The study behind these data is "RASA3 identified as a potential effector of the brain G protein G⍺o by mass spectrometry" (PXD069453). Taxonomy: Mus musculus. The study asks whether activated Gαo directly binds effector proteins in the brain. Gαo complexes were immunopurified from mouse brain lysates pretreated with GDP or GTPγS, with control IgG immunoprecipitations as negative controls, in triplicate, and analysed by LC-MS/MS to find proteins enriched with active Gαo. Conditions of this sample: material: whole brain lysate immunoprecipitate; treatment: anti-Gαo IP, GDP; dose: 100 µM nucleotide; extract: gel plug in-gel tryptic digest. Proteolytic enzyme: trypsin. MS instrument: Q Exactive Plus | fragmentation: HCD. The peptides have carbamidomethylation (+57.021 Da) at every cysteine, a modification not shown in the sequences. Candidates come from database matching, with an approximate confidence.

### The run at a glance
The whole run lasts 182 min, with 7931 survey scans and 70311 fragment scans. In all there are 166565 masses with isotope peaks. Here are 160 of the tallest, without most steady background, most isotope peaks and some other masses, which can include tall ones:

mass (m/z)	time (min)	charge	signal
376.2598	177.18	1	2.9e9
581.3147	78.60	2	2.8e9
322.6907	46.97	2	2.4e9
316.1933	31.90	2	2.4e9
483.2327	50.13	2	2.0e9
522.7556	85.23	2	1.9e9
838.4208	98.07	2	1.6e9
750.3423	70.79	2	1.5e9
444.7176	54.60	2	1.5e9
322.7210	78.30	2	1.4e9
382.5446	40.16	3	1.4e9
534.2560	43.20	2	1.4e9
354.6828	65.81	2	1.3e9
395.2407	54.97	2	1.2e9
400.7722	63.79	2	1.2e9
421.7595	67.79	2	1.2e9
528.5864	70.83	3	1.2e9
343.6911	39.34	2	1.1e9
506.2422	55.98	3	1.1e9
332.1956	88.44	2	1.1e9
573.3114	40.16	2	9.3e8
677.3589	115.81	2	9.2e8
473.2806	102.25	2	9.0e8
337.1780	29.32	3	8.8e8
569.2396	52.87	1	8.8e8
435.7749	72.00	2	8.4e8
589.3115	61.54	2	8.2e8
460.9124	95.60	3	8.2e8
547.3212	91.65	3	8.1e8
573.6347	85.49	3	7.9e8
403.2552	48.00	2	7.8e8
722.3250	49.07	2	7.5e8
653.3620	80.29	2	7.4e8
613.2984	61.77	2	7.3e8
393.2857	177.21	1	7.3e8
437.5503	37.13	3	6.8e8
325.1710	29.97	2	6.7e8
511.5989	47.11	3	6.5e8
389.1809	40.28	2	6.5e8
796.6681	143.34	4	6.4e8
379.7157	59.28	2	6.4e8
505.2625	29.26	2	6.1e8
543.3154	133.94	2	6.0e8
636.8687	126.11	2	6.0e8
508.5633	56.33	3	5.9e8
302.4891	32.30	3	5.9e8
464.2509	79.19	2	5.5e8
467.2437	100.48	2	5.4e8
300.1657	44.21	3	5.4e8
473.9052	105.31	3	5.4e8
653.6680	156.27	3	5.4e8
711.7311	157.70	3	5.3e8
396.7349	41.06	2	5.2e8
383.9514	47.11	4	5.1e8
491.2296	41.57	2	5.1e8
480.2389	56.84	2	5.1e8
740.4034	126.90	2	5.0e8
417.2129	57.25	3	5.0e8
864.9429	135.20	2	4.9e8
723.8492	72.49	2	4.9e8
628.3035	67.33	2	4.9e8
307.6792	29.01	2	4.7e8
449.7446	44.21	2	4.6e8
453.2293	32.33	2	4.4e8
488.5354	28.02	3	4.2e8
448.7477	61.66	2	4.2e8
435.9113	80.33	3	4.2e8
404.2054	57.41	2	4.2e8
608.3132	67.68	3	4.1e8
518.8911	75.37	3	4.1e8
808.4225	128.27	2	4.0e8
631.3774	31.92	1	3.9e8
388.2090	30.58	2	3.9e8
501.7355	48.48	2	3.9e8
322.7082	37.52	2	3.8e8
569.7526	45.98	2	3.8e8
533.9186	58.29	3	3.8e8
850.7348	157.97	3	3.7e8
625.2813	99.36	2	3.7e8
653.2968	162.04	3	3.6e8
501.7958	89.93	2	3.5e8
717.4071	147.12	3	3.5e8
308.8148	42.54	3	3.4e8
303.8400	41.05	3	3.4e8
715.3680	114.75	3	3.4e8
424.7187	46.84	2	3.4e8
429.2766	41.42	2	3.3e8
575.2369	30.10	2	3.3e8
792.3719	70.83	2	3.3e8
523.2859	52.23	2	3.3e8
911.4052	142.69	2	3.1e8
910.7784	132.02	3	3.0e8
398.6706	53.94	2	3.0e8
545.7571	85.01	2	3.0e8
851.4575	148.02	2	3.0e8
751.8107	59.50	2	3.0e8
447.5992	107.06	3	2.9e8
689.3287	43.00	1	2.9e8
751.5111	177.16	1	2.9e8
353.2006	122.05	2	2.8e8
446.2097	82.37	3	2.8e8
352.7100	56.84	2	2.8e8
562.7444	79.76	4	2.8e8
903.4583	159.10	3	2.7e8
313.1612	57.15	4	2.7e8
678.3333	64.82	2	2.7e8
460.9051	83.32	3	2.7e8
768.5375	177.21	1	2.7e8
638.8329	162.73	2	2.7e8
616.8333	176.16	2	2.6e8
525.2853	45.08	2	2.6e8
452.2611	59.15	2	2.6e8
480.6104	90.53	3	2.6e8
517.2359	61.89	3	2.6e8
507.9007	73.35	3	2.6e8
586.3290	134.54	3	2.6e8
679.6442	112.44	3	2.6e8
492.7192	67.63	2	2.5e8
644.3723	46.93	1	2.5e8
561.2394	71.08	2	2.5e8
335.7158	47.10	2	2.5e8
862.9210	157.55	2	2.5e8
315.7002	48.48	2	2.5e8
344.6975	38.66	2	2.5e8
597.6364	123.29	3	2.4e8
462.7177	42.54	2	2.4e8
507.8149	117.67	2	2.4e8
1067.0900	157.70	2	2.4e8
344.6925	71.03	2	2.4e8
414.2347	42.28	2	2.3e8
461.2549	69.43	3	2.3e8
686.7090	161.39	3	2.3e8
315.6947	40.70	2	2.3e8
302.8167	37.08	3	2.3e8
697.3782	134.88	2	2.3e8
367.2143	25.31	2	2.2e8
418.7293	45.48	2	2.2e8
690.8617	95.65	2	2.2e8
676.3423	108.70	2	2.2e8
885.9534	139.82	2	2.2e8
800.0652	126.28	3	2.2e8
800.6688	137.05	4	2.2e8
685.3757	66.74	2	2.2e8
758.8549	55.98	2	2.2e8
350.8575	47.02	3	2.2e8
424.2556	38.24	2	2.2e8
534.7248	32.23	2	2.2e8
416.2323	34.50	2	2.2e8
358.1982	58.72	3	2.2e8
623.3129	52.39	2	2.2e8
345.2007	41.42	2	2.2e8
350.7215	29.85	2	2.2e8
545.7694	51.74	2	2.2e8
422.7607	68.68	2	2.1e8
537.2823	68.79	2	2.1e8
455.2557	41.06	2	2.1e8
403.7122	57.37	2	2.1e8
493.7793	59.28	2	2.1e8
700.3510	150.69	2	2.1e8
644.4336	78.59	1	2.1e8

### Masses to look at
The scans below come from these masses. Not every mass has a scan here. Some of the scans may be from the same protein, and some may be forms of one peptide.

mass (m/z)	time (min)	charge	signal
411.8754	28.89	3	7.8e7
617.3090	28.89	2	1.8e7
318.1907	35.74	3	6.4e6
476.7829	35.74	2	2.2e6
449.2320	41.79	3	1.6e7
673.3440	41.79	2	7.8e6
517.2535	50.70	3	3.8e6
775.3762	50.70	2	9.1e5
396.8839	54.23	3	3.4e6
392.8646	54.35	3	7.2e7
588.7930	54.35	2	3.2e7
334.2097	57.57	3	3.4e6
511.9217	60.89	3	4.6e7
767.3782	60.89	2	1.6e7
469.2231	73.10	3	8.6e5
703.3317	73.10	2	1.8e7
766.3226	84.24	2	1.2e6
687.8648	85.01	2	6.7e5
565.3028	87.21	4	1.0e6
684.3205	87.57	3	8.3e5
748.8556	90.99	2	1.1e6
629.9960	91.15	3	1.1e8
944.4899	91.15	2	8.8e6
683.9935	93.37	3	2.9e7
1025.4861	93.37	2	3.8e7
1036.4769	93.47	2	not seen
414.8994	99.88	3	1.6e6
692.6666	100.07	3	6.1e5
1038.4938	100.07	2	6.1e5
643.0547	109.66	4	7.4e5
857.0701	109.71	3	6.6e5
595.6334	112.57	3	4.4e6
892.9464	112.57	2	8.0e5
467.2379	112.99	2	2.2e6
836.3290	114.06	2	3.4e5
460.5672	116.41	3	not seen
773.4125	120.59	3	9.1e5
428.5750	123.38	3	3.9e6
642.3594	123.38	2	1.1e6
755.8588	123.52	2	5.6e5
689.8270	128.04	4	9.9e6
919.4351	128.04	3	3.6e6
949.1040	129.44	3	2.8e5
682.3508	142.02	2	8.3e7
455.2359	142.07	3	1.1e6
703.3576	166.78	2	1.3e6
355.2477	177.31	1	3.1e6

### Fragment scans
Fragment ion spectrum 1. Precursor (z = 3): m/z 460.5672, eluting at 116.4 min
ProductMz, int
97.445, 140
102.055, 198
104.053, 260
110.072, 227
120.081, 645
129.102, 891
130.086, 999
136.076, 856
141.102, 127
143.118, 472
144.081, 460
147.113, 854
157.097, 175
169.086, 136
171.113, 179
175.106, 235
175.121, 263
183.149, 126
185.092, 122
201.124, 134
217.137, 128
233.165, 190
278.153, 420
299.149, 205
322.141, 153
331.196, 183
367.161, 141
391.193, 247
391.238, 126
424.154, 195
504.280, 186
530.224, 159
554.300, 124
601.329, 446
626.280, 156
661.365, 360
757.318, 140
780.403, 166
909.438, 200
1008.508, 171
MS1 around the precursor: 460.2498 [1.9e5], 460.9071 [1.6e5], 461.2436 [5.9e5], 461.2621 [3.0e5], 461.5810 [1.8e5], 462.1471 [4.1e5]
Matched peaks: 102.055 [immonium E], 104.053 [immonium M], 120.081 [immonium F], 175.121 [y1], 391.193 [y3], 424.154 [b3], 504.280 [y4], 601.329 [y5]
Peptide call: FM[Oxidation]ELLEPLSER (prob. 0.99)

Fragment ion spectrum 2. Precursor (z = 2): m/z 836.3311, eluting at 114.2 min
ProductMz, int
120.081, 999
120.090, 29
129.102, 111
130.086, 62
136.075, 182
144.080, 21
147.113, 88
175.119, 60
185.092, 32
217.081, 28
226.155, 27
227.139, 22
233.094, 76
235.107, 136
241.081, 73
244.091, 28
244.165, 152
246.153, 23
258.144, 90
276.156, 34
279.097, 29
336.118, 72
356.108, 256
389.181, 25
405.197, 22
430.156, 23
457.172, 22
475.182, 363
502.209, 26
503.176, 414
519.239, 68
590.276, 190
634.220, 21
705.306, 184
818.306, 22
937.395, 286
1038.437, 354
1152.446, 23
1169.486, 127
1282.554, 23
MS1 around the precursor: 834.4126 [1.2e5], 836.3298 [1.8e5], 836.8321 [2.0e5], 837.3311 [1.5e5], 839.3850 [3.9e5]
Matched peaks: 120.081 [immonium F], 129.102 [y1-18], 130.086 [y1-17], 147.113 [y1], 233.094 [int. MT], 241.081 [b2], 244.091 [int. NE], 258.144 [y2-18], 276.156 [y2], 356.108 [b3], 405.197 [y3], 430.156 [int. DANE], 475.182 [a4], 502.209 [y4-17], 503.176 [b4], 519.239 [y4], 590.276 [y5], 634.220 [b5], 705.306 [y6], 818.306 [b7-18], 937.395 [y8], 1038.437 [y9], 1152.446 [y10-17], 1169.486 [y10]
Peptide call: [Gln->pyro-Glu]-QEDFMTTMDANEEK (prob. 0.99)

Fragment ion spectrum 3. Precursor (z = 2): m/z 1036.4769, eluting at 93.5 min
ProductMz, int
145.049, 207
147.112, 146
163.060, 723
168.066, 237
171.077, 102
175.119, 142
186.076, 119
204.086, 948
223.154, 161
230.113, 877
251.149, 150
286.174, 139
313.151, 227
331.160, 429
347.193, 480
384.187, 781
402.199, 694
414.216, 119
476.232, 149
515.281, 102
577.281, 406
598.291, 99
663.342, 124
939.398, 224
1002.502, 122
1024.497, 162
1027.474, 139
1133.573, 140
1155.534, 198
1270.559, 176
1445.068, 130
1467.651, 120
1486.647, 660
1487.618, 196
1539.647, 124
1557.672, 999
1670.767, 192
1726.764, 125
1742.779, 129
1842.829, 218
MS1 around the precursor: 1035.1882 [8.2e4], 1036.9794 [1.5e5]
Matched peaks: 147.112 [y1], 230.113 [b2], 286.174 [int. TAI], 313.151 [b3-18], 331.160 [b3], 347.193 [y3], 384.187 [b4-18], 402.199 [b4], 476.232 [y4], 515.281 [b5], 577.281 [y5], 939.398 [b9], 1002.502 [y9], 1027.474 [parent-18^2+], 1270.559 [y11], 1486.647 [y13], 1539.647 [y14-18], 1557.672 [y14], 1670.767 [y15], 1842.829 [y17]
Peptide call: TQTAIASEDMPNTLTEAEK + a sodium ion in place of a proton (+21.982 Da) (site open) (prob. 0.90)

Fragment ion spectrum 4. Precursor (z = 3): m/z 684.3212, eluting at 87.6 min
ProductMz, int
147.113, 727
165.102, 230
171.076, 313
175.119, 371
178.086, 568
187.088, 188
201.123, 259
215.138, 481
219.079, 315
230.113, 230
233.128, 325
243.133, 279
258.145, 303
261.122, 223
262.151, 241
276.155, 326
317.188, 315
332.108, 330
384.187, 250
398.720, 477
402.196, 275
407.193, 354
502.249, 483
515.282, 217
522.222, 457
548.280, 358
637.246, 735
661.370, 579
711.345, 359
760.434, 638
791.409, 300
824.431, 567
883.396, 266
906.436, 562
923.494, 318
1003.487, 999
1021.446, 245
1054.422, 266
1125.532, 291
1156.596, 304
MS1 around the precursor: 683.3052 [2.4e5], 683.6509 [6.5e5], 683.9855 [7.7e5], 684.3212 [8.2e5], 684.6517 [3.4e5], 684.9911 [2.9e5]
Against scan 3, the neutral mass is about 21.00 Da lighter. The peaks in common include that scan's b2, b4, b5 and y1.
Matched peaks: 147.113 [y1], 230.113 [b2], 258.145 [y2-18], 276.155 [y2], 332.108 [int. SED], 384.187 [b4-18], 402.196 [b4], 502.249 [y9^2+], 515.282 [b5], 791.409 [y7], 906.436 [y8], 1003.487 [y9]
Peptide call: TQTAIASEDMPN[Deamidated]TLTEAEK (prob. 0.90)

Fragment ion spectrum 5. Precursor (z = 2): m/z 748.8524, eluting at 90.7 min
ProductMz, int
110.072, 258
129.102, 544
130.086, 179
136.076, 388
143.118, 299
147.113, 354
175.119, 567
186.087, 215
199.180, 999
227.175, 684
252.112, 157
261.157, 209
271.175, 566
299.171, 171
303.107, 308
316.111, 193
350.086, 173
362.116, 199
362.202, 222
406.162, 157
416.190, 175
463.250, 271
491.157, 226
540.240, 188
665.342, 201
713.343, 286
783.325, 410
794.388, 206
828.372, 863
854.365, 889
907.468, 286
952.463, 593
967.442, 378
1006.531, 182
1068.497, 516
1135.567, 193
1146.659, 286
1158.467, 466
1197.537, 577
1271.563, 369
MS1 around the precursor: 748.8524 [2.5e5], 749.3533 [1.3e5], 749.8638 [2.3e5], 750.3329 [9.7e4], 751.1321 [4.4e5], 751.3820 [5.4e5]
Matched peaks: 136.076 [immonium Y], 175.119 [y1], 186.087 [b3], 271.175 [a4], 299.171 [b4], 540.240 [y4], 783.325 [y6], 854.365 [y7], 967.442 [y8], 1068.497 [y9], 1197.537 [y10]
Peptide call: AGGIETIANEYSDR selected as M+1 (prob. 0.85); or none of these (prob. 0.15)

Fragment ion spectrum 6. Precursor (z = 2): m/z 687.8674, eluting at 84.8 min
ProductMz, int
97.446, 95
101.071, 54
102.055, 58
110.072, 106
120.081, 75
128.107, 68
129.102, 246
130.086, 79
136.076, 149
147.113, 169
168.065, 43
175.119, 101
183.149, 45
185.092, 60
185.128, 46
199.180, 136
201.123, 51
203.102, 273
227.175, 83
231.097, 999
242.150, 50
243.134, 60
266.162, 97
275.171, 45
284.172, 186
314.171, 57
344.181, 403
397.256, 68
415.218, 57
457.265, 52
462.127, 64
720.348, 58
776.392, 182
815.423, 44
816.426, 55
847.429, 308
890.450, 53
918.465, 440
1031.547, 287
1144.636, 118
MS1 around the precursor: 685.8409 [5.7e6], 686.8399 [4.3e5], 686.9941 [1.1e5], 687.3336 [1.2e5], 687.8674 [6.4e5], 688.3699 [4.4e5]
Matched peaks: 102.055 [immonium E], 110.072 [immonium H], 129.102 [y1-18], 130.086 [y1-17], 136.076 [immonium Y], 147.113 [y1], 185.128 [int. LA], 199.180 [int. IL-28], 203.102 [a2], 227.175 [int. IL], 231.097 [b2], 243.134 [int. Q[Deamidated]I], 266.162 [y2-18], 284.172 [y2], 344.181 [b3], 397.256 [y3], 415.218 [y7-18^2+], 457.265 [b4], 776.392 [y6], 847.429 [y7], 918.465 [y8], 1031.547 [y9], 1144.636 [y10]
Peptide call: TQ[Deamidated]ILAASYELHK (prob. 0.98)

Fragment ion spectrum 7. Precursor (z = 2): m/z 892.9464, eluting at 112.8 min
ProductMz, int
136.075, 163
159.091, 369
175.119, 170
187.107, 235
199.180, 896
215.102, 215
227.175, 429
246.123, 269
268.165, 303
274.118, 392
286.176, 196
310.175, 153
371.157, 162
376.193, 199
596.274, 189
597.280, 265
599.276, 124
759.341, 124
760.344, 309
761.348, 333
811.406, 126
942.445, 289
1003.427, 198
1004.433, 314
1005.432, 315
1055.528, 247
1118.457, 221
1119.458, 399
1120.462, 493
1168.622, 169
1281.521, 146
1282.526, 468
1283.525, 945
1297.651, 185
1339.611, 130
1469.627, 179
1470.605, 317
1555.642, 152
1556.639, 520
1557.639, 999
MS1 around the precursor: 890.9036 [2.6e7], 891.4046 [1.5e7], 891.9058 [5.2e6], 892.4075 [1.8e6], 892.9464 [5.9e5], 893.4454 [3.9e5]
Matched peaks: 187.107 [a2], 215.102 [b2], 371.157 [b4-18], 811.406 [y7], 942.445 [y8], 1055.528 [y9], 1168.622 [y10], 1297.651 [y11]
Peptide call: DVSSVELLMN[Deamidated]NHQGIK (prob. 0.30); or DVSSVELLMNN[Deamidated]HQGIK (prob. 0.25); or DVSSVELLMNNHQ[Deamidated]GIK (prob. 0.15); or none of these (prob. 0.30)

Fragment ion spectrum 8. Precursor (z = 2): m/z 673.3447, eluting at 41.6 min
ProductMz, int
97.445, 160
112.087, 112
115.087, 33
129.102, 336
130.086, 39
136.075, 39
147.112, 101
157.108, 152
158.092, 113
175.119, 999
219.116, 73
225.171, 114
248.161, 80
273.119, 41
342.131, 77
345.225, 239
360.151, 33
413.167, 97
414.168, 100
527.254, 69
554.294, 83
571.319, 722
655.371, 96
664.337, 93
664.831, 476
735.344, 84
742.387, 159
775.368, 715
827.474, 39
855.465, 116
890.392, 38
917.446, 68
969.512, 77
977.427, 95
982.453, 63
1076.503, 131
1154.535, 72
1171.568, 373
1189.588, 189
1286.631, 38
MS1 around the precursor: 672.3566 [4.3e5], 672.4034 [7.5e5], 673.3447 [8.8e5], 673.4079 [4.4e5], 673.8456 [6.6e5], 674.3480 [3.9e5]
Matched peaks: 112.087 [immonium R-17], 157.108 [y1-18], 158.092 [y1-17], 175.119 [y1], 273.119 [y2-17], 360.151 [y3-17], 554.294 [b5-17], 571.319 [b5], 664.337 [parent-18^2+], 664.831 [parent-17^2+], 742.387 [b7], 775.368 [y7], 827.474 [a8], 855.465 [b8], 890.392 [y8], 969.512 [b9], 977.427 [y9], 1076.503 [y10], 1154.535 [b11-17], 1171.568 [b11], 1189.588 [y11]
Peptide call: RLVSDGNINSDR (prob. 0.99)

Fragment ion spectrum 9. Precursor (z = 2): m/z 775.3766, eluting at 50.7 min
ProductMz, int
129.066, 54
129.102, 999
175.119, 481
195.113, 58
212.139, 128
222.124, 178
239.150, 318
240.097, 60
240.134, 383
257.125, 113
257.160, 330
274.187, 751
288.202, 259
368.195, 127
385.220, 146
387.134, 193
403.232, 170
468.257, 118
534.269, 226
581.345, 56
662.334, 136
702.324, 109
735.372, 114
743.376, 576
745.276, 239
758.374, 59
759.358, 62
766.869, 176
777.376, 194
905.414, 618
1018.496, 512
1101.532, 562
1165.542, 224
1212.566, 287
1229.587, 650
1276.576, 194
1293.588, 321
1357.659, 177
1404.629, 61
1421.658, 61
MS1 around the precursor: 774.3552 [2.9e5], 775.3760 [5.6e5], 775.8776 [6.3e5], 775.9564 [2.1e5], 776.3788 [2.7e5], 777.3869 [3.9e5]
Matched peaks: 175.119 [y1], 239.150 [b2-18], 240.134 [b2-17], 257.125 [int. QQ], 257.160 [b2], 274.187 [y2], 368.195 [b3-17], 385.220 [b3], 403.232 [y3], 468.257 [b4-64], 534.269 [y4], 662.334 [y5], 702.324 [y11-18^2+], 743.376 [parent-64^2+], 766.869 [parent-17^2+], 905.414 [y7], 1018.496 [y8], 1101.532 [y9-64], 1165.542 [y9], 1212.566 [b10-64], 1229.587 [y10-64], 1276.576 [b10], 1293.588 [y10], 1357.659 [y11-64], 1404.629 [y11-17], 1421.658 [y11]
Peptide call: KQQM[Oxidation]LENQMEVR (prob. 0.99)

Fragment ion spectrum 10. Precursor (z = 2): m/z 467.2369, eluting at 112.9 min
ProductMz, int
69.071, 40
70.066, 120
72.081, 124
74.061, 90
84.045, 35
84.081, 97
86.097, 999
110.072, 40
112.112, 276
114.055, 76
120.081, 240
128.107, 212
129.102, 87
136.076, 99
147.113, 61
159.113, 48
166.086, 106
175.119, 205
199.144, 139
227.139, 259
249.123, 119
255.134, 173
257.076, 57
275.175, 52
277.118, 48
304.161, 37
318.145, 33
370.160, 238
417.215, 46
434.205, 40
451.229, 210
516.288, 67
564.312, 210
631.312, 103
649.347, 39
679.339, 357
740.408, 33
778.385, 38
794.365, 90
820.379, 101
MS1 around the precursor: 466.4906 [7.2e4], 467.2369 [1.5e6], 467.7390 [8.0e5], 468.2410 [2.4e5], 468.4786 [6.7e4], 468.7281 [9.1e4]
Matched peaks: 84.045 [immonium E-18], 86.097 [immonium L/I], 112.112 [a1], 120.081 [immonium F], 175.119 [y1], 227.139 [a2], 249.123 [int. FE-28], 255.134 [b2], 277.118 [int. FE], 304.161 [y2], 370.160 [b3], 434.205 [y3-17], 451.229 [y3], 564.312 [y4], 679.339 [y5], 794.365 [y6]
Peptide call: [Delta:H(2)C(2)]-IDDIFER (prob. 0.85); or none of these (prob. 0.15)

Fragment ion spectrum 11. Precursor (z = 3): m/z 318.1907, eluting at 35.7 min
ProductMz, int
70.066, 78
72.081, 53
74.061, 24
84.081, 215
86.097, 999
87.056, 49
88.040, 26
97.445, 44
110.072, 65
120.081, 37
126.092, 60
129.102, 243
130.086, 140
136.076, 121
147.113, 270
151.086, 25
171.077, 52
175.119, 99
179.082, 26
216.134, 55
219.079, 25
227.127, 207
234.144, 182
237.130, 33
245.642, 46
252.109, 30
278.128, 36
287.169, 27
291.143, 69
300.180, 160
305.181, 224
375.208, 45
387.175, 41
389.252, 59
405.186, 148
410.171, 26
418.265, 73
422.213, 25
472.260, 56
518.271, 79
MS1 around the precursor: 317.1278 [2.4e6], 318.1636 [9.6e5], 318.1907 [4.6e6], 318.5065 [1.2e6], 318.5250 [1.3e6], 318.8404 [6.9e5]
Matched peaks: 74.061 [y1^2+], 84.081 [immonium K-17], 86.097 [immonium L/I], 87.056 [immonium N], 110.072 [immonium H], 129.102 [y1-18], 130.086 [y1-17], 147.113 [y1], 216.134 [y2-18], 234.144 [y2], 252.109 [int. HN], 287.169 [y3-18], 291.143 [b2-17], 305.181 [y3], 405.186 [b3-17], 418.265 [y4], 422.213 [b3], 518.271 [b4-17]
Peptide call: [Acetyl]-KHNLLASK (prob. 0.85); or none of these (prob. 0.15)

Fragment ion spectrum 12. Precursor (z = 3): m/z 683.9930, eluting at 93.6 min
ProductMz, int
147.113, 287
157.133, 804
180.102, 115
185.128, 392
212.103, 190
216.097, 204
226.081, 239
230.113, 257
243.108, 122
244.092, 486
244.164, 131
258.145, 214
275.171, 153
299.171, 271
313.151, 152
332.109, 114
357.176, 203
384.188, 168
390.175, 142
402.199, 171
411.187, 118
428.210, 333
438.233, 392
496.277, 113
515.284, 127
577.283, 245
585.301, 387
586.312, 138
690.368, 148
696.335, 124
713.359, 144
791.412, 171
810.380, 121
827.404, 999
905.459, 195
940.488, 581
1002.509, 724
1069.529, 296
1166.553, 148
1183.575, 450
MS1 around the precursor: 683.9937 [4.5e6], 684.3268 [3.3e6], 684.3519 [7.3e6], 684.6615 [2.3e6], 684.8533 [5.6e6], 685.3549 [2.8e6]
Against scan 4, the neutral mass is about 0.98 Da lighter. Recurring here: scan 4's b2, b4, b5, y1 and y7. Shifted by that mass: scan 4's y8 to 905.459, y9 to 1002.509.
Matched peaks: 147.113 [y1], 212.103 [b2-18], 230.113 [b2], 258.145 [y2-18], 313.151 [b3-18], 332.109 [int. SED], 384.188 [b4-18], 402.199 [b4], 515.284 [b5], 577.283 [y5], 586.312 [b6], 690.368 [y6], 791.412 [y7], 905.459 [y8], 1002.509 [y9]
Peptide call: TQTAIASEDMPNTLTEAEK (prob. 0.99)

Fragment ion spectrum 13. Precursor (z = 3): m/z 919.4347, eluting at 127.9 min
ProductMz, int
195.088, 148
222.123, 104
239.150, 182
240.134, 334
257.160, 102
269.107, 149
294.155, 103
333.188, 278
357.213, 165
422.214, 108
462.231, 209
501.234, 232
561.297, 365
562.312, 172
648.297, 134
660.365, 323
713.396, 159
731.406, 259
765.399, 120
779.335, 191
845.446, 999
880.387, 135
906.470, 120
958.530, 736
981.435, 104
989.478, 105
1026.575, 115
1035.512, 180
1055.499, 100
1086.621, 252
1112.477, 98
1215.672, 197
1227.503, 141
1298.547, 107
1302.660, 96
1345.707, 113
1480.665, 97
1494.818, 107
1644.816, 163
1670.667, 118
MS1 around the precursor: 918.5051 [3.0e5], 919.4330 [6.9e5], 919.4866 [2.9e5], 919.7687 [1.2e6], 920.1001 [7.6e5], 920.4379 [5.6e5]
Matched peaks: 239.150 [b2-18], 240.134 [b2-17], 257.160 [b2], 333.188 [y3], 462.231 [y4], 501.234 [b4], 561.297 [y5], 648.297 [b5], 660.365 [y6], 713.396 [y7-18], 731.406 [y7], 765.399 [y14^2+], 779.335 [b6], 845.446 [y8], 880.387 [b7], 958.530 [y9], 981.435 [b8], 989.478 [y18^2+], 1086.621 [y10], 1112.477 [b9], 1215.672 [y11], 1227.503 [b10], 1298.547 [b11], 1644.816 [y15], 1670.667 [b14]
Peptide call: KQEDFMTTMDANEEKINAVVETGR (prob. 0.99)

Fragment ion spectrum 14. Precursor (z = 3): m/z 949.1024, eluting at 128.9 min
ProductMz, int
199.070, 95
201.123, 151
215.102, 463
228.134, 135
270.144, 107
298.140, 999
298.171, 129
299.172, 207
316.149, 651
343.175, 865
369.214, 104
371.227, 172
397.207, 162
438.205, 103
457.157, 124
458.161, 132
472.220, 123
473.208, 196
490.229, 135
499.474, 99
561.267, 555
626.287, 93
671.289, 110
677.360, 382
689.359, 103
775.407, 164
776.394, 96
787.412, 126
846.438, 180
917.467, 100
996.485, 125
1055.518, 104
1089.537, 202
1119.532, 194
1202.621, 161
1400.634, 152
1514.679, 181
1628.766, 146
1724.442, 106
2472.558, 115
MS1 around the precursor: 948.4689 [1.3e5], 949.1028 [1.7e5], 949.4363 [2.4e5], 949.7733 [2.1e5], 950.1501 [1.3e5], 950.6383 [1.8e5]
Matched peaks: none
Peptide call: unknown

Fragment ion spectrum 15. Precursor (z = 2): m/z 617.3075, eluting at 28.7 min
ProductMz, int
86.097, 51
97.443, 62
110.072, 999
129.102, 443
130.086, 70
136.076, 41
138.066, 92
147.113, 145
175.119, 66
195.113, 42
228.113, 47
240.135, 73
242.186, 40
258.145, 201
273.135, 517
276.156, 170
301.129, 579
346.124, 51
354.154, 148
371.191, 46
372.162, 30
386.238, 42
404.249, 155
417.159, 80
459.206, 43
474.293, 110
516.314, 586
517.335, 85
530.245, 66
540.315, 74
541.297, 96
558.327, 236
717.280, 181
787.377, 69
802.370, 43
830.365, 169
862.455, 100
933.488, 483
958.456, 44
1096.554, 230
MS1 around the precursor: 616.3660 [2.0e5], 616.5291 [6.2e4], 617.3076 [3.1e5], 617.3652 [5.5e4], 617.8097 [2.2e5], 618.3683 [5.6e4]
Matched peaks: 86.097 [immonium L/I], 110.072 [immonium H], 129.102 [y1-18], 130.086 [y1-17], 136.076 [immonium Y], 147.113 [y1], 242.186 [int. IK], 258.145 [y2-18], 273.135 [a2], 276.156 [y2], 301.129 [b2], 346.124 [int. SEE], 354.154 [b3-18], 372.162 [b3], 386.238 [y3-18], 404.249 [y3], 417.159 [int. ASEE], 459.206 [b4], 517.335 [y4], 717.280 [b6], 802.370 [a7], 830.365 [b7], 862.455 [y7], 933.488 [y8], 958.456 [b8], 1096.554 [y9]
Peptide call: HYASEEIKEK (prob. 0.99)

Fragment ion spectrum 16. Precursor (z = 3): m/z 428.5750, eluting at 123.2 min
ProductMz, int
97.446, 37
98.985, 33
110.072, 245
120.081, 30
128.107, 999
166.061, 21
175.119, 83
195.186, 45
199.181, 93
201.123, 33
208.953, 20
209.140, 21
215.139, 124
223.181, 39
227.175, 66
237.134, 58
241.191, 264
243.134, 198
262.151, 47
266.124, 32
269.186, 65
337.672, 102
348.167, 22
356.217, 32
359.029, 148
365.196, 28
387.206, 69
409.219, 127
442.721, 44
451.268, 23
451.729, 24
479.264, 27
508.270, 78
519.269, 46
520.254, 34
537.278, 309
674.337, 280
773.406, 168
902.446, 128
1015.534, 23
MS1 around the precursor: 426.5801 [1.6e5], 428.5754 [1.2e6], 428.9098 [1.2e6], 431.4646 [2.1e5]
Matched peaks: 110.072 [immonium H], 120.081 [immonium F], 128.107 [a1], 175.119 [y1], 199.181 [int. IL-28], 209.140 [int. VH-28], 215.139 [int. LE-28], 227.175 [int. IL], 237.134 [int. VH], 241.191 [a2], 243.134 [int. LE], 262.151 [y2], 266.124 [int. HQ], 269.186 [b2], 337.672 [y5^2+], 356.217 [int. ILE], 365.196 [int. VHQ], 387.206 [y6^2+], 409.219 [y3], 442.721 [y7-18^2+], 451.729 [y7^2+], 479.264 [int. LEVH], 508.270 [y8^2+], 519.269 [y4-18], 520.254 [y4-17], 537.278 [y4], 674.337 [y5], 773.406 [y6], 902.446 [y7], 1015.534 [y8]
Peptide call: [Acetyl]-LILEVHQFSR (prob. 0.85); or none of these (prob. 0.15)

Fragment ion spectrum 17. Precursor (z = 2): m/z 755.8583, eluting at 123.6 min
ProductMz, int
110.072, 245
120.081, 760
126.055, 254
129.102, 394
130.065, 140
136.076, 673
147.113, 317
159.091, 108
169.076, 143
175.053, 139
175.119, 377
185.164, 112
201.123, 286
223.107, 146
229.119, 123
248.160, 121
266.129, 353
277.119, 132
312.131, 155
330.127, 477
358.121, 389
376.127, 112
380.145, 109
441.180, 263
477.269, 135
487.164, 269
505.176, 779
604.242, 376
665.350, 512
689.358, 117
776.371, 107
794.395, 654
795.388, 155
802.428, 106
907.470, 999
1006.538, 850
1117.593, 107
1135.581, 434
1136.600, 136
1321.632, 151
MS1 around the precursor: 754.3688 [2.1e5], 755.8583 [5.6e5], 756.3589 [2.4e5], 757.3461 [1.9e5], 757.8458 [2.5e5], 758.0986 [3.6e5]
Matched peaks: 129.102 [y1-18], 147.113 [y1], 159.091 [immonium W], 201.123 [int. EV-28], 229.119 [int. EV], 248.160 [y2], 312.131 [b2-64], 358.121 [b2-18], 477.269 [y4], 487.164 [b3-18], 505.176 [b3], 604.242 [b4], 665.350 [y6], 776.371 [y7-18], 794.395 [y7], 907.470 [y8], 1006.538 [y9], 1135.581 [y10]
Peptide call: [Acetyl]-M[Oxidation]WEVLESTTQTK (prob. 0.50); or [Acetyl]-MW[Oxidation]EVLESTTQTK (prob. 0.30); or none of these (prob. 0.20)

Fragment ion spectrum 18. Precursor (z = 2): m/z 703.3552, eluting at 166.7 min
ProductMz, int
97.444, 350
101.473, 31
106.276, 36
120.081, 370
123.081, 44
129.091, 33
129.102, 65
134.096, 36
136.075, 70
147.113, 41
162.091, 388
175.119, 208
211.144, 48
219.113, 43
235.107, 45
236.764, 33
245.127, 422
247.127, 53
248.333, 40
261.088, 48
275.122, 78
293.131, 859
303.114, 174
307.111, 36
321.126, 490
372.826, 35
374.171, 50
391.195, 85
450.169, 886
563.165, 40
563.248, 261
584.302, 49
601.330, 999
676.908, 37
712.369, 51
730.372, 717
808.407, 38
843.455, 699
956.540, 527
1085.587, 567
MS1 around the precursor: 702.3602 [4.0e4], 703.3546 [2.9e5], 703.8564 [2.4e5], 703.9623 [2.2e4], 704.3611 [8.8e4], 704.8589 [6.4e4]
Against scan 1, this peptide measures about 26.02 Da heavier. Shared peaks include that scan's y1, y3 and y5. Shifted by that mass: scan 1's b3 to 450.169.
Matched peaks: 120.081 [immonium F], 175.119 [y1], 211.144 [int. PL], 293.131 [a2], 303.114 [b2-18], 321.126 [b2], 391.195 [y3], 450.169 [b3], 563.248 [b4], 584.302 [y5-17], 601.330 [y5], 730.372 [y6], 843.455 [y7], 956.540 [y8], 1085.587 [y9]
Peptide call: [Delta:H(2)C(2)]-FM[Oxidation]ELLEPLSER (prob. 0.90)

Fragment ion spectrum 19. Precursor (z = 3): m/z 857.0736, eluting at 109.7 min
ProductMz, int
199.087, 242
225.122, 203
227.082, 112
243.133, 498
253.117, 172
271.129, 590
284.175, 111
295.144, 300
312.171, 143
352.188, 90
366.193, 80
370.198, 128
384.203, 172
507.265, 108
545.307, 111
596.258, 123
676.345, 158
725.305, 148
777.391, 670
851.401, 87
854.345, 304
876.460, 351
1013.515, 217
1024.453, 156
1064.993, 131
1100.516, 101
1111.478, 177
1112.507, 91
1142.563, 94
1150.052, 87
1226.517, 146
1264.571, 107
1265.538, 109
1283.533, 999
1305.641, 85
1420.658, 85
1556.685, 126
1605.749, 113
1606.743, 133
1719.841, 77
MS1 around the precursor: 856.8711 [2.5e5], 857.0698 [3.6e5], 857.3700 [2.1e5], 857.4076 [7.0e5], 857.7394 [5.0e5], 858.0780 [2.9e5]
Matched peaks: 243.133 [a2], 253.117 [b2-18], 271.129 [b2], 352.188 [b3-18], 370.198 [b3], 507.265 [y8^2+], 545.307 [y4], 676.345 [y5], 777.391 [y6], 851.401 [b8], 876.460 [y7], 1013.515 [y8], 1064.993 [y18^2+], 1100.516 [y19^2+], 1142.563 [y9], 1150.052 [y20^2+], 1264.571 [b12], 1305.641 [y10], 1420.658 [y11], 1556.685 [b14], 1605.749 [y13], 1606.743 [y13 M+1]
Peptide call: [Acetyl]-EVVAGSHELGQDYEHVTMLQER (prob. 0.85); or none of these (prob. 0.15)

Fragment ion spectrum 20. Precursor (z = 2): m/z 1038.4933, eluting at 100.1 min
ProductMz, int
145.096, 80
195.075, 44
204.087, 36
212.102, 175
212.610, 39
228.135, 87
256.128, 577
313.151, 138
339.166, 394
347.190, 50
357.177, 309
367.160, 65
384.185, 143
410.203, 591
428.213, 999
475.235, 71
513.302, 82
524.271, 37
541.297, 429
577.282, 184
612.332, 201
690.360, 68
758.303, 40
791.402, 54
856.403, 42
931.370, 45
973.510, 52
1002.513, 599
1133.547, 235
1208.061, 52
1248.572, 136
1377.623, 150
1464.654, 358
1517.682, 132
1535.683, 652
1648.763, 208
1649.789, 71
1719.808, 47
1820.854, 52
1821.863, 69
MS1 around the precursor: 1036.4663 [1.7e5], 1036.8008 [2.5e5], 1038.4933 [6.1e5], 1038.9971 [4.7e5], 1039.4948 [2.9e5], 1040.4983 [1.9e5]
Against scan 12, the neutral mass is about 26.01 Da heavier. Shared peaks include scan 12's y5, y6, y7 and y9. Moved by the same mass: scan 12's b2 to 256.128, b4 to 428.213, b5 to 541.297, b6 to 612.332.
Matched peaks: 212.102 [int. PN], 228.135 [a2], 256.128 [b2], 313.151 [int. PNT], 339.166 [b3-18], 347.190 [y3], 357.177 [b3], 410.203 [b4-18], 428.213 [b4], 513.302 [a5], 524.271 [b5-17], 541.297 [b5], 577.282 [y5], 612.332 [b6], 690.360 [y6], 791.402 [y7], 1002.513 [y9], 1133.547 [y10], 1248.572 [y11], 1377.623 [y12], 1464.654 [y13], 1517.682 [y14-18], 1535.683 [y14], 1648.763 [y15], 1719.808 [y16], 1820.854 [y17], 1821.863 [y17 M+1]
Peptide call: [Delta:H(2)C(2)]-TQTAIASEDMPNTLTEAEK (prob. 0.85); or none of these (prob. 0.15)

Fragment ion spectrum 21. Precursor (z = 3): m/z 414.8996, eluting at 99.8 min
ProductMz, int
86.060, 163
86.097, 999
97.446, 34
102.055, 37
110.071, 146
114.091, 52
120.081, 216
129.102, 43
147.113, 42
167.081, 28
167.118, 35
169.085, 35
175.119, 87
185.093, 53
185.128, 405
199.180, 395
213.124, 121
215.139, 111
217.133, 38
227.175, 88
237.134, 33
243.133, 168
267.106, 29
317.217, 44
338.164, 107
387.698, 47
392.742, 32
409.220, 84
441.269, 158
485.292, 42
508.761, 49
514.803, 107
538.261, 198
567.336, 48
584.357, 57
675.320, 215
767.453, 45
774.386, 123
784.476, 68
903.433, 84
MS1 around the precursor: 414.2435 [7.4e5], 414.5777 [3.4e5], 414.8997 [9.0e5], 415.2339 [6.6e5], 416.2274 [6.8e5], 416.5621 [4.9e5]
Matched peaks: 86.097 [immonium L/I], 102.055 [immonium E], 110.071 [immonium H], 120.081 [immonium F], 175.119 [y1], 199.180 [a2], 215.139 [int. LE-28], 227.175 [b2], 237.134 [int. VH], 243.133 [int. LE], 267.106 [int. HQ[Deamidated]], 338.164 [y5^2+], 387.698 [y6^2+], 409.220 [y3], 508.761 [y8^2+], 538.261 [y4], 675.320 [y5], 774.386 [y6], 903.433 [y7]
Peptide call: LILEVHQ[Deamidated]FSR (prob. 0.99)

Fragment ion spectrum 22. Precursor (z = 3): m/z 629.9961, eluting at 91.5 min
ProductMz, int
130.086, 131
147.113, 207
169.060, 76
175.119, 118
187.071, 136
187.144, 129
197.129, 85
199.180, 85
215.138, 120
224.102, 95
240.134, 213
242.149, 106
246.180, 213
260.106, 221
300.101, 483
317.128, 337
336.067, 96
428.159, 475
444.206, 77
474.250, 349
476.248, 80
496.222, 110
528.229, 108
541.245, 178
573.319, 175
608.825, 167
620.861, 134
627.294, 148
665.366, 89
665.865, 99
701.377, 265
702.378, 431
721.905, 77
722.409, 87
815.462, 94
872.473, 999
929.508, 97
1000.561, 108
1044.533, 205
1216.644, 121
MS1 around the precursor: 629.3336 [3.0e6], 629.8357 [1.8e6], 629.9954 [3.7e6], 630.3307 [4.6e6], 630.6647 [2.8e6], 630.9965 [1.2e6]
Matched peaks: 130.086 [y1-17], 147.113 [y1], 169.060 [b2-18], 187.071 [b2], 242.149 [int. QL], 246.180 [y2], 260.106 [int. MQ], 300.101 [b3-18], 317.128 [int. GMQ], 428.159 [b4-18], 528.229 [int. PETEA], 541.245 [b5-18], 608.825 [y11^2+], 627.294 [int. PETEAV], 665.366 [y12^2+], 665.865 [y12^2+ M+1], 721.905 [y13^2+], 722.409 [y13^2+ M+1], 872.473 [y8], 1000.561 [y9], 1216.644 [y11]
Peptide call: EGMQLISEKPETEAVVK (prob. 0.99)
Probably co-isolated: LTDNIQVPMAR/2 at m/z 629.34, with 175.119 [y1], 215.138 [b2], 444.206 [b4], 474.250 [y4], 573.319 [y5], 701.377 [y6]

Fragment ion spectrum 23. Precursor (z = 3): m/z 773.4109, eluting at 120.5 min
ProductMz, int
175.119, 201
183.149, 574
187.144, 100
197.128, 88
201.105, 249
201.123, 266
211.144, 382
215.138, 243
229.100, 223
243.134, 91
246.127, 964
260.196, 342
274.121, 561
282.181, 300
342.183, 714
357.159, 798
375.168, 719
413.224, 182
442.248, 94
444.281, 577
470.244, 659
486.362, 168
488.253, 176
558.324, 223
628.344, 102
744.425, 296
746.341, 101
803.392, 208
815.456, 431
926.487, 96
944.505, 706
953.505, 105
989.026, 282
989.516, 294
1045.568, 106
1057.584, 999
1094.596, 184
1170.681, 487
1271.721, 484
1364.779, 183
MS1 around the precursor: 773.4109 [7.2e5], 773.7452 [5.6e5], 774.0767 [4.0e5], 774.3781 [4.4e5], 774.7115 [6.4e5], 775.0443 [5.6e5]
Matched peaks: 187.144 [y3^2+], 201.105 [a2], 229.100 [b2], 260.196 [y2], 282.181 [int. PLA], 342.183 [b3], 413.224 [b4], 486.362 [y4], 944.505 [y17-18^2+], 953.505 [y17^2+], 989.026 [y18^2+], 1045.568 [y19^2+], 1364.779 [y12]
Peptide call: MPLATSTDHGHN[Deamidated]LQTVQLLIK (prob. 0.40); or MPLATSTDHGHNLQ[Deamidated]TVQLLIK (prob. 0.30); or MPLATSTDHGHNLQTVQ[Deamidated]LLIK (prob. 0.15); or none of these (prob. 0.15)

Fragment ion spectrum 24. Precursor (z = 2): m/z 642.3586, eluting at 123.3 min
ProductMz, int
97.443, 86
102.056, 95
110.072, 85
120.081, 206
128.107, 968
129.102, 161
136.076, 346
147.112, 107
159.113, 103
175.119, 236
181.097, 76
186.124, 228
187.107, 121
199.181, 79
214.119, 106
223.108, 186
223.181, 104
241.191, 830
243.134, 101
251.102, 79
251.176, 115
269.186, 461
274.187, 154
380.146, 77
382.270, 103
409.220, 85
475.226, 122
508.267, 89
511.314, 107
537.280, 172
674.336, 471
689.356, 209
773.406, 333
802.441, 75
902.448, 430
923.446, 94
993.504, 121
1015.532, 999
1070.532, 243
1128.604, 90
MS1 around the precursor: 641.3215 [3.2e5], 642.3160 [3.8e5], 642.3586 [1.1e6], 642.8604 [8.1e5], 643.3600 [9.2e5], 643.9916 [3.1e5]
Same neutral mass as scan 16, at another charge and at about the same time. Recurring here: scan 16's y1, y3, y4, y5, y6, y7, y8 and y8^2+.
Matched peaks: 102.056 [immonium E], 110.072 [immonium H], 120.081 [immonium F], 128.107 [a1], 175.119 [y1], 241.191 [a2], 243.134 [int. LE], 251.176 [b2-18], 269.186 [b2], 382.270 [b3], 409.220 [y3], 508.267 [y8^2+], 511.314 [b4], 537.280 [y4], 674.336 [y5], 773.406 [y6], 902.448 [y7], 1015.532 [y8]
Peptide call: [Acetyl]-LILEVHQFSR (prob. 0.75); or none of these (prob. 0.25)

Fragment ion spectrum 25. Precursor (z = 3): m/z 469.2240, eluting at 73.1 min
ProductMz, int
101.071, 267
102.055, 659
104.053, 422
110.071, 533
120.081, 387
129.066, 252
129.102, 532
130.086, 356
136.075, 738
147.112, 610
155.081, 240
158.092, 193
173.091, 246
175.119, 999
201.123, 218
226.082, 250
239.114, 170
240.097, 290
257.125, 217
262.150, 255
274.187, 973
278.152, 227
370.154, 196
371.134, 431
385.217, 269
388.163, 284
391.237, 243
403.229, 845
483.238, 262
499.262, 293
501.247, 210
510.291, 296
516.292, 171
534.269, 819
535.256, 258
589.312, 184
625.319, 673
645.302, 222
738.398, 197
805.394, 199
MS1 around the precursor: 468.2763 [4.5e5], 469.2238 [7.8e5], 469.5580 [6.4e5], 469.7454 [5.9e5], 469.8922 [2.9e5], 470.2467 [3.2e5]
Compared with scan 9, this peptide measures about 144.09 Da lighter. The peaks in common include that scan's y1, y2, y3 and y4.
Matched peaks: 101.071 [a1], 102.055 [immonium E], 104.053 [immonium M], 158.092 [y1-17], 175.119 [y1], 239.114 [b2-18], 240.097 [b2-17], 257.125 [b2], 274.187 [y2], 370.154 [b3-18], 371.134 [b3-17], 385.217 [y3-18], 388.163 [b3], 403.229 [y3], 483.238 [b4-18], 501.247 [b4], 534.269 [y4], 645.302 [y5-17]
Peptide call: QQMLENQMEVR (prob. 0.99)

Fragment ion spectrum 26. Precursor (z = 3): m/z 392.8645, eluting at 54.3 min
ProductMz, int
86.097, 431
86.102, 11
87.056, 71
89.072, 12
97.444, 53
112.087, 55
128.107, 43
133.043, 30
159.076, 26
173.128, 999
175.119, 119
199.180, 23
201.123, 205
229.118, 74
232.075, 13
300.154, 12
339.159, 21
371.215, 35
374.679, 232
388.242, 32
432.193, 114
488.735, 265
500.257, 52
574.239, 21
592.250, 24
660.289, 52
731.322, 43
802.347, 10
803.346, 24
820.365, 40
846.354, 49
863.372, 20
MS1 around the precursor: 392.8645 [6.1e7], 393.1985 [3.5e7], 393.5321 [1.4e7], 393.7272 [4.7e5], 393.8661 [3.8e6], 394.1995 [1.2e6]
Matched peaks: 86.097 [immonium L/I], 112.087 [immonium R-17], 133.043 [immonium C(cam)], 173.128 [a2], 175.119 [y1], 201.123 [b2], 229.118 [int. LD], 232.075 [int. AC], 300.154 [int. LDA], 339.159 [y5^2+], 371.215 [y3-17], 374.679 [y6^2+], 388.242 [y3], 432.193 [y7^2+], 488.735 [y8^2+], 500.257 [y4-17], 731.322 [y6-17], 846.354 [b8], 863.372 [y7]
Peptide call: SLLDACEGRR (prob. 0.99)

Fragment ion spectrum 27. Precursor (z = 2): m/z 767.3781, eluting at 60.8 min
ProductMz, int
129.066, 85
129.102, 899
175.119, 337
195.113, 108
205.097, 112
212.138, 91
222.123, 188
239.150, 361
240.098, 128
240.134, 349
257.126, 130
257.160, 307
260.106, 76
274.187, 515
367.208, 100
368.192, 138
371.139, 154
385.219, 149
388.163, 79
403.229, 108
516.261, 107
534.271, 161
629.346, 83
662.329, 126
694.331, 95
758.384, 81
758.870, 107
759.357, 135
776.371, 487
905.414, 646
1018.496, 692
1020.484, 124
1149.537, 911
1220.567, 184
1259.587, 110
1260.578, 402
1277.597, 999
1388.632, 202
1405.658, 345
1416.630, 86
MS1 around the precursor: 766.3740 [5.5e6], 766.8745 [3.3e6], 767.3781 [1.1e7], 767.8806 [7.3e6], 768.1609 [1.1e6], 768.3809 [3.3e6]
Against scan 9, the neutral mass is about 16.00 Da lighter. The peaks in common include that scan's b3, y1, y2, y3, y4, y5, y7 and y8. Shifted by that mass: that scan's b10 to 1260.578, y9 to 1149.537, y10 to 1277.597, y11 to 1405.658.
Matched peaks: 175.119 [y1], 239.150 [b2-18], 240.134 [b2-17], 257.126 [int. QQ], 257.160 [b2], 260.106 [int. QM], 274.187 [y2], 367.208 [b3-18], 368.192 [b3-17], 385.219 [b3], 388.163 [int. QQM], 403.229 [y3], 516.261 [b4], 534.271 [y4], 629.346 [b5], 662.329 [y5], 694.331 [y11-18^2+], 758.384 [b6], 758.870 [parent-17^2+], 776.371 [y6], 905.414 [y7], 1018.496 [y8], 1149.537 [y9], 1259.587 [y10-18], 1260.578 [b10], 1277.597 [y10], 1388.632 [y11-17], 1405.658 [y11]
Peptide call: KQQMLENQMEVR (prob. 0.99)

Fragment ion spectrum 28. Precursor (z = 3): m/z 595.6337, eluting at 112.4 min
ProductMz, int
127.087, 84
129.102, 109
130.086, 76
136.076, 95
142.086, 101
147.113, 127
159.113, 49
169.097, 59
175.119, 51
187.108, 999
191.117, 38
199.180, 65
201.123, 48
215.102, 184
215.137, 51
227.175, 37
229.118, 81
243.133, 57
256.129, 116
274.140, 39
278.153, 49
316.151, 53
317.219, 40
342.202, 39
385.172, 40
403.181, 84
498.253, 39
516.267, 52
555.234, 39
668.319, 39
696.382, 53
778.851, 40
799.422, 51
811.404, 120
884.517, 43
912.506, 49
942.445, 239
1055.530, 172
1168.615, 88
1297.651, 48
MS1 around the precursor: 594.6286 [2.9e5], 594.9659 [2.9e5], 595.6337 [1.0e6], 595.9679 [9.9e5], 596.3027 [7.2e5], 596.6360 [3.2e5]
Matched peaks: 129.102 [y1-18], 130.086 [y1-17], 147.113 [y1], 159.113 [y3^2+], 187.108 [a2], 199.180 [int. LL-28], 201.123 [int. VE-28], 215.102 [b2], 215.137 [int. EL-28], 227.175 [int. LL], 229.118 [int. VE], 243.133 [int. EL], 274.140 [a3], 316.151 [int. SVE], 317.219 [y3], 342.202 [int. VEL], 403.181 [int. SSVE], 696.382 [y6], 811.404 [y7], 942.445 [y8], 1055.530 [y9], 1168.615 [y10], 1297.651 [y11]
Peptide call: DVSSVELLMN[Deamidated]NHQGIK (prob. 0.90); or DVSSVELLMNN[Deamidated]HQGIK (prob. 0.05)

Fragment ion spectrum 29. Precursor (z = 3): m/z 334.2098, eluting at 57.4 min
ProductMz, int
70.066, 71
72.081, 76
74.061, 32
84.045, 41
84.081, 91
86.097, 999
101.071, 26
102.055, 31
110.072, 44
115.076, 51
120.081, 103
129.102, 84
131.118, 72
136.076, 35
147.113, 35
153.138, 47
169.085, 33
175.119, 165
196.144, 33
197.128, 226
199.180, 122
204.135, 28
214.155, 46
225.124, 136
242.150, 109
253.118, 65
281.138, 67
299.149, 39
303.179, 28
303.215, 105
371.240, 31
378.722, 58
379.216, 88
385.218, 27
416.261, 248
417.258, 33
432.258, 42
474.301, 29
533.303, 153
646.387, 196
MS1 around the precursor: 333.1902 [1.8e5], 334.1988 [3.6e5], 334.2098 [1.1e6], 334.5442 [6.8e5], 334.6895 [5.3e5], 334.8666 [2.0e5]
Matched peaks: 74.061 [immonium T], 84.045 [immonium E-18], 84.081 [immonium K-17], 86.097 [immonium L/I], 101.071 [immonium Q], 102.055 [immonium E], 175.119 [y1], 199.180 [a2], 214.155 [int. LQ-28], 242.150 [int. LQ], 303.215 [y2], 378.722 [y6-18^2+], 379.216 [y6-17^2+], 432.258 [y3], 533.303 [y4], 646.387 [y5]
Peptide call: LLQLTEKR (prob. 0.95)

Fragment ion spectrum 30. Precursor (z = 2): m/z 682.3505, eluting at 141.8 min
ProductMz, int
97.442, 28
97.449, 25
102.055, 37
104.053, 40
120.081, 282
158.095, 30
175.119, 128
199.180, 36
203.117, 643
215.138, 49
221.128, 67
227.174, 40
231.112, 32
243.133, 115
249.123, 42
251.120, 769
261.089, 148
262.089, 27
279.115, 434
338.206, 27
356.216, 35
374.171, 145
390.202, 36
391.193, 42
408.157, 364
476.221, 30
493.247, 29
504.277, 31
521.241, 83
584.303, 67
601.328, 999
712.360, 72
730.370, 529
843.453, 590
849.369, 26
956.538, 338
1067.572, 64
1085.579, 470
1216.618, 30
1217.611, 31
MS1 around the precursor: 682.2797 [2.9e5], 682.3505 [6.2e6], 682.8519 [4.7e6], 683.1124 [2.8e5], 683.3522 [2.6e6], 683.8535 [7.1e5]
Compared with scan 1, this peptide measures about 15.99 Da lighter. The peaks in common include scan 1's y1, y3, y4 and y5. Shifted by that mass: scan 1's b3 to 408.157.
Matched peaks: 102.055 [immonium E], 104.053 [immonium M], 120.081 [immonium F], 175.119 [y1], 199.180 [int. LL-28], 215.138 [int. EL-28], 227.174 [int. LL], 243.133 [int. EL], 251.120 [a2], 261.089 [int. ME], 279.115 [b2], 338.206 [int. ELL-18], 356.216 [int. ELL], 374.171 [int. MEL], 391.193 [y3], 408.157 [b3], 493.247 [a4], 504.277 [y4], 521.241 [b4], 584.303 [y5-17], 601.328 [y5], 712.360 [y6-18], 730.370 [y6], 843.453 [y7], 956.538 [y8], 1067.572 [y9-18], 1085.579 [y9], 1216.618 [y10], 1217.611 [y10 M+1]
Peptide call: FMELLEPLSER (prob. 0.99)

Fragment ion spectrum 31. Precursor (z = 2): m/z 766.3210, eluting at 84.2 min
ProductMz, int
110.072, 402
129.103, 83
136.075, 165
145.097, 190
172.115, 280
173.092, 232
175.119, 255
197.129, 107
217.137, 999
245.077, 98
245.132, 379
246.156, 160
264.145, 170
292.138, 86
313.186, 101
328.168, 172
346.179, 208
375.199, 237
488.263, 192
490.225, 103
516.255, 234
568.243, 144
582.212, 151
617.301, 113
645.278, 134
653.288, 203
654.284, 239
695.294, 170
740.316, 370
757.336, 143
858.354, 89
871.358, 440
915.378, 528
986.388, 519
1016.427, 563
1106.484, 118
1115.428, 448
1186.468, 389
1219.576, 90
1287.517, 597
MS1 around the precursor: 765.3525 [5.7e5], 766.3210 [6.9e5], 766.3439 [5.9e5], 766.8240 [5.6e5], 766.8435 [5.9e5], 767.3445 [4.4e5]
Matched peaks: 136.075 [immonium Y], 145.097 [int. TA-28], 173.092 [int. TA], 175.119 [y1], 217.137 [a2], 245.077 [int. Q[Deamidated]D], 245.132 [b2], 246.156 [y2], 328.168 [b3-18], 346.179 [b3], 375.199 [y3], 490.225 [y4], 653.288 [y5], 740.316 [y6], 871.358 [y7], 986.388 [y8], 1115.428 [y9], 1186.468 [y10], 1287.517 [y11]
Peptide call: MLTAQ[Deamidated]DMSYDEAR (prob. 0.99)

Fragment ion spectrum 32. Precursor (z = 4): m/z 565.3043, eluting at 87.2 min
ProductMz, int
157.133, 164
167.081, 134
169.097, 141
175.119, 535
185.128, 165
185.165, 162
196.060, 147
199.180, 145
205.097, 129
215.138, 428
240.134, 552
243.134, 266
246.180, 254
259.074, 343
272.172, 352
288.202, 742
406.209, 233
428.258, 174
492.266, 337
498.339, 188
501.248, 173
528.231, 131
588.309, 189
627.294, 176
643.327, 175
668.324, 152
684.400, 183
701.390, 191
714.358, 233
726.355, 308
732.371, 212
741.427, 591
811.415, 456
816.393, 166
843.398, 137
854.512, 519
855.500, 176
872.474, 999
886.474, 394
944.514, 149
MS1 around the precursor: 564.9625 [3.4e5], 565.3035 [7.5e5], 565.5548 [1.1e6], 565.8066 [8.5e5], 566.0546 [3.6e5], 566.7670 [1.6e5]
Matched peaks: 215.138 [a2], 243.134 [b2], 246.180 [y2], 492.266 [y9-17^2+], 528.231 [int. PETEA], 627.294 [int. PETEAV], 816.393 [b7], 872.474 [y8]
Peptide call: IEKEGMQLISEKPETEAVVK (prob. 0.60); or none of these (prob. 0.40)

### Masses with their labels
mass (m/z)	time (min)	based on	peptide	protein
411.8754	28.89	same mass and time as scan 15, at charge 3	HYASEEIKEK	Sptbn1
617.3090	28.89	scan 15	HYASEEIKEK	Sptbn1
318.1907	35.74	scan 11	[Acetyl]-KHNLLASK	Sptbn1
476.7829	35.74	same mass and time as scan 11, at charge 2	[Acetyl]-KHNLLASK	Sptbn1
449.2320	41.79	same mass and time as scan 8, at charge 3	RLVSDGNINSDR	Sptbn1
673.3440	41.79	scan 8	RLVSDGNINSDR	Sptbn1
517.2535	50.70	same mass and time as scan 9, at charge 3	KQQM[Oxidation]LENQMEVR	Sptbn1
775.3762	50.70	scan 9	KQQM[Oxidation]LENQMEVR	Sptbn1
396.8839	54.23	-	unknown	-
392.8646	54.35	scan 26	SLLDACEGRR	Sptbn1
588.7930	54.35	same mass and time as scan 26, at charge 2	SLLDACEGRR	Sptbn1
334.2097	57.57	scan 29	LLQLTEKR	Sptbn1
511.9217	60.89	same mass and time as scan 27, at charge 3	KQQMLENQMEVR	Sptbn1
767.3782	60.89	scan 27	KQQMLENQMEVR	Sptbn1
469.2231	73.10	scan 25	QQMLENQMEVR	Sptbn1
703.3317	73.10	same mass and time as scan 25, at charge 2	QQMLENQMEVR	Sptbn1
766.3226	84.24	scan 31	MLTAQ[Deamidated]DMSYDEAR	Sptbn1
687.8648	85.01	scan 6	TQ[Deamidated]ILAASYELHK	Sptbn1
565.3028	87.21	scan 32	IEKEGMQLISEKPETEAVVK (uncertain)	Sptbn1, if the peptide is right
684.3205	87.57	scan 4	TQTAIASEDMPN[Deamidated]TLTEAEK	Sptbn1
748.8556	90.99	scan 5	AGGIETIANEYSDR selected as M+1	Hspa4
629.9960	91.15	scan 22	EGMQLISEKPETEAVVK	Sptbn1
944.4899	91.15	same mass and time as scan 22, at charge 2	EGMQLISEKPETEAVVK	Sptbn1
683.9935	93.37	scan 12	TQTAIASEDMPNTLTEAEK	Sptbn1
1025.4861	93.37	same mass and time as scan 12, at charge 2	TQTAIASEDMPNTLTEAEK	Sptbn1
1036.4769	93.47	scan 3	TQTAIASEDMPNTLTEAEK and a sodium ion in place of a proton (+21.982 Da), position not fixed by the fragments	Sptbn1
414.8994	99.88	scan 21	LILEVHQ[Deamidated]FSR	Sptbn1
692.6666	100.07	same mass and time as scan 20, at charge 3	[Delta:H(2)C(2)]-TQTAIASEDMPNTLTEAEK	Sptbn1
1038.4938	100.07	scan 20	[Delta:H(2)C(2)]-TQTAIASEDMPNTLTEAEK	Sptbn1
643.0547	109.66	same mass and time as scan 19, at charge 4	[Acetyl]-EVVAGSHELGQDYEHVTMLQER	Sptbn1
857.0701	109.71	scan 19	[Acetyl]-EVVAGSHELGQDYEHVTMLQER	Sptbn1
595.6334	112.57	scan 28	DVSSVELLMN[Deamidated]NHQGIK (site uncertain)	Sptbn1
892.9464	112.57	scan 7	DVSSVELLMN[Deamidated]NHQGIK (only a guess)	Sptbn1, if the peptide is right
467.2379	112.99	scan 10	[Delta:H(2)C(2)]-IDDIFER	Sptbn1 (or a close relative)
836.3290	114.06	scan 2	[Gln->pyro-Glu]-QEDFMTTMDANEEK	Sptbn1
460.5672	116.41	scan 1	FM[Oxidation]ELLEPLSER	Sptbn1
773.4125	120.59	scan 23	MPLATSTDHGHN[Deamidated]LQTVQLLIK (site uncertain)	Sptbn1
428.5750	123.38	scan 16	[Acetyl]-LILEVHQFSR	Sptbn1
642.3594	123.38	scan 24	[Acetyl]-LILEVHQFSR (uncertain)	Sptbn1, if the peptide is right
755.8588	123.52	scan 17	[Acetyl]-M[Oxidation]WEVLESTTQTK (site uncertain)	Sptbn1
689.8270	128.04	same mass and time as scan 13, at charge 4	KQEDFMTTMDANEEKINAVVETGR	Sptbn1
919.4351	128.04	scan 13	KQEDFMTTMDANEEKINAVVETGR	Sptbn1
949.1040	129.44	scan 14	unknown	-
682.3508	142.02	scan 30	FMELLEPLSER	Sptbn1
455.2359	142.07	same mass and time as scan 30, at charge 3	FMELLEPLSER	Sptbn1
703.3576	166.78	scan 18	[Delta:H(2)C(2)]-FM[Oxidation]ELLEPLSER	Sptbn1
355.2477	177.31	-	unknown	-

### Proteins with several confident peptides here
- Scans 1, 2, 3, 4, 6, 8, 9, 10, 11, 12, 13, 15, 16, 17, 18, 19, 20, 21, 22, 23, 25, 26, 27, 28, 29, 30 and 31: 20 peptides of Spectrin beta chain, non-erythrocytic 1 (Sptbn1, Q62261). These scans cover residues 1081-1099, 1210-1245, 1295-1307, 1336-1352, 1361-1372, 1421-1432, 1467-1485, 1505-1525, 1541-1547, 1718-1739, 1798-1809, 1895-1904, 1942-1957, 1982-1999 and 2015-2024 of its 2363 residues. 1 of the peptides could also come from a close relative. Scans 7, 24 and 32 may belong here too.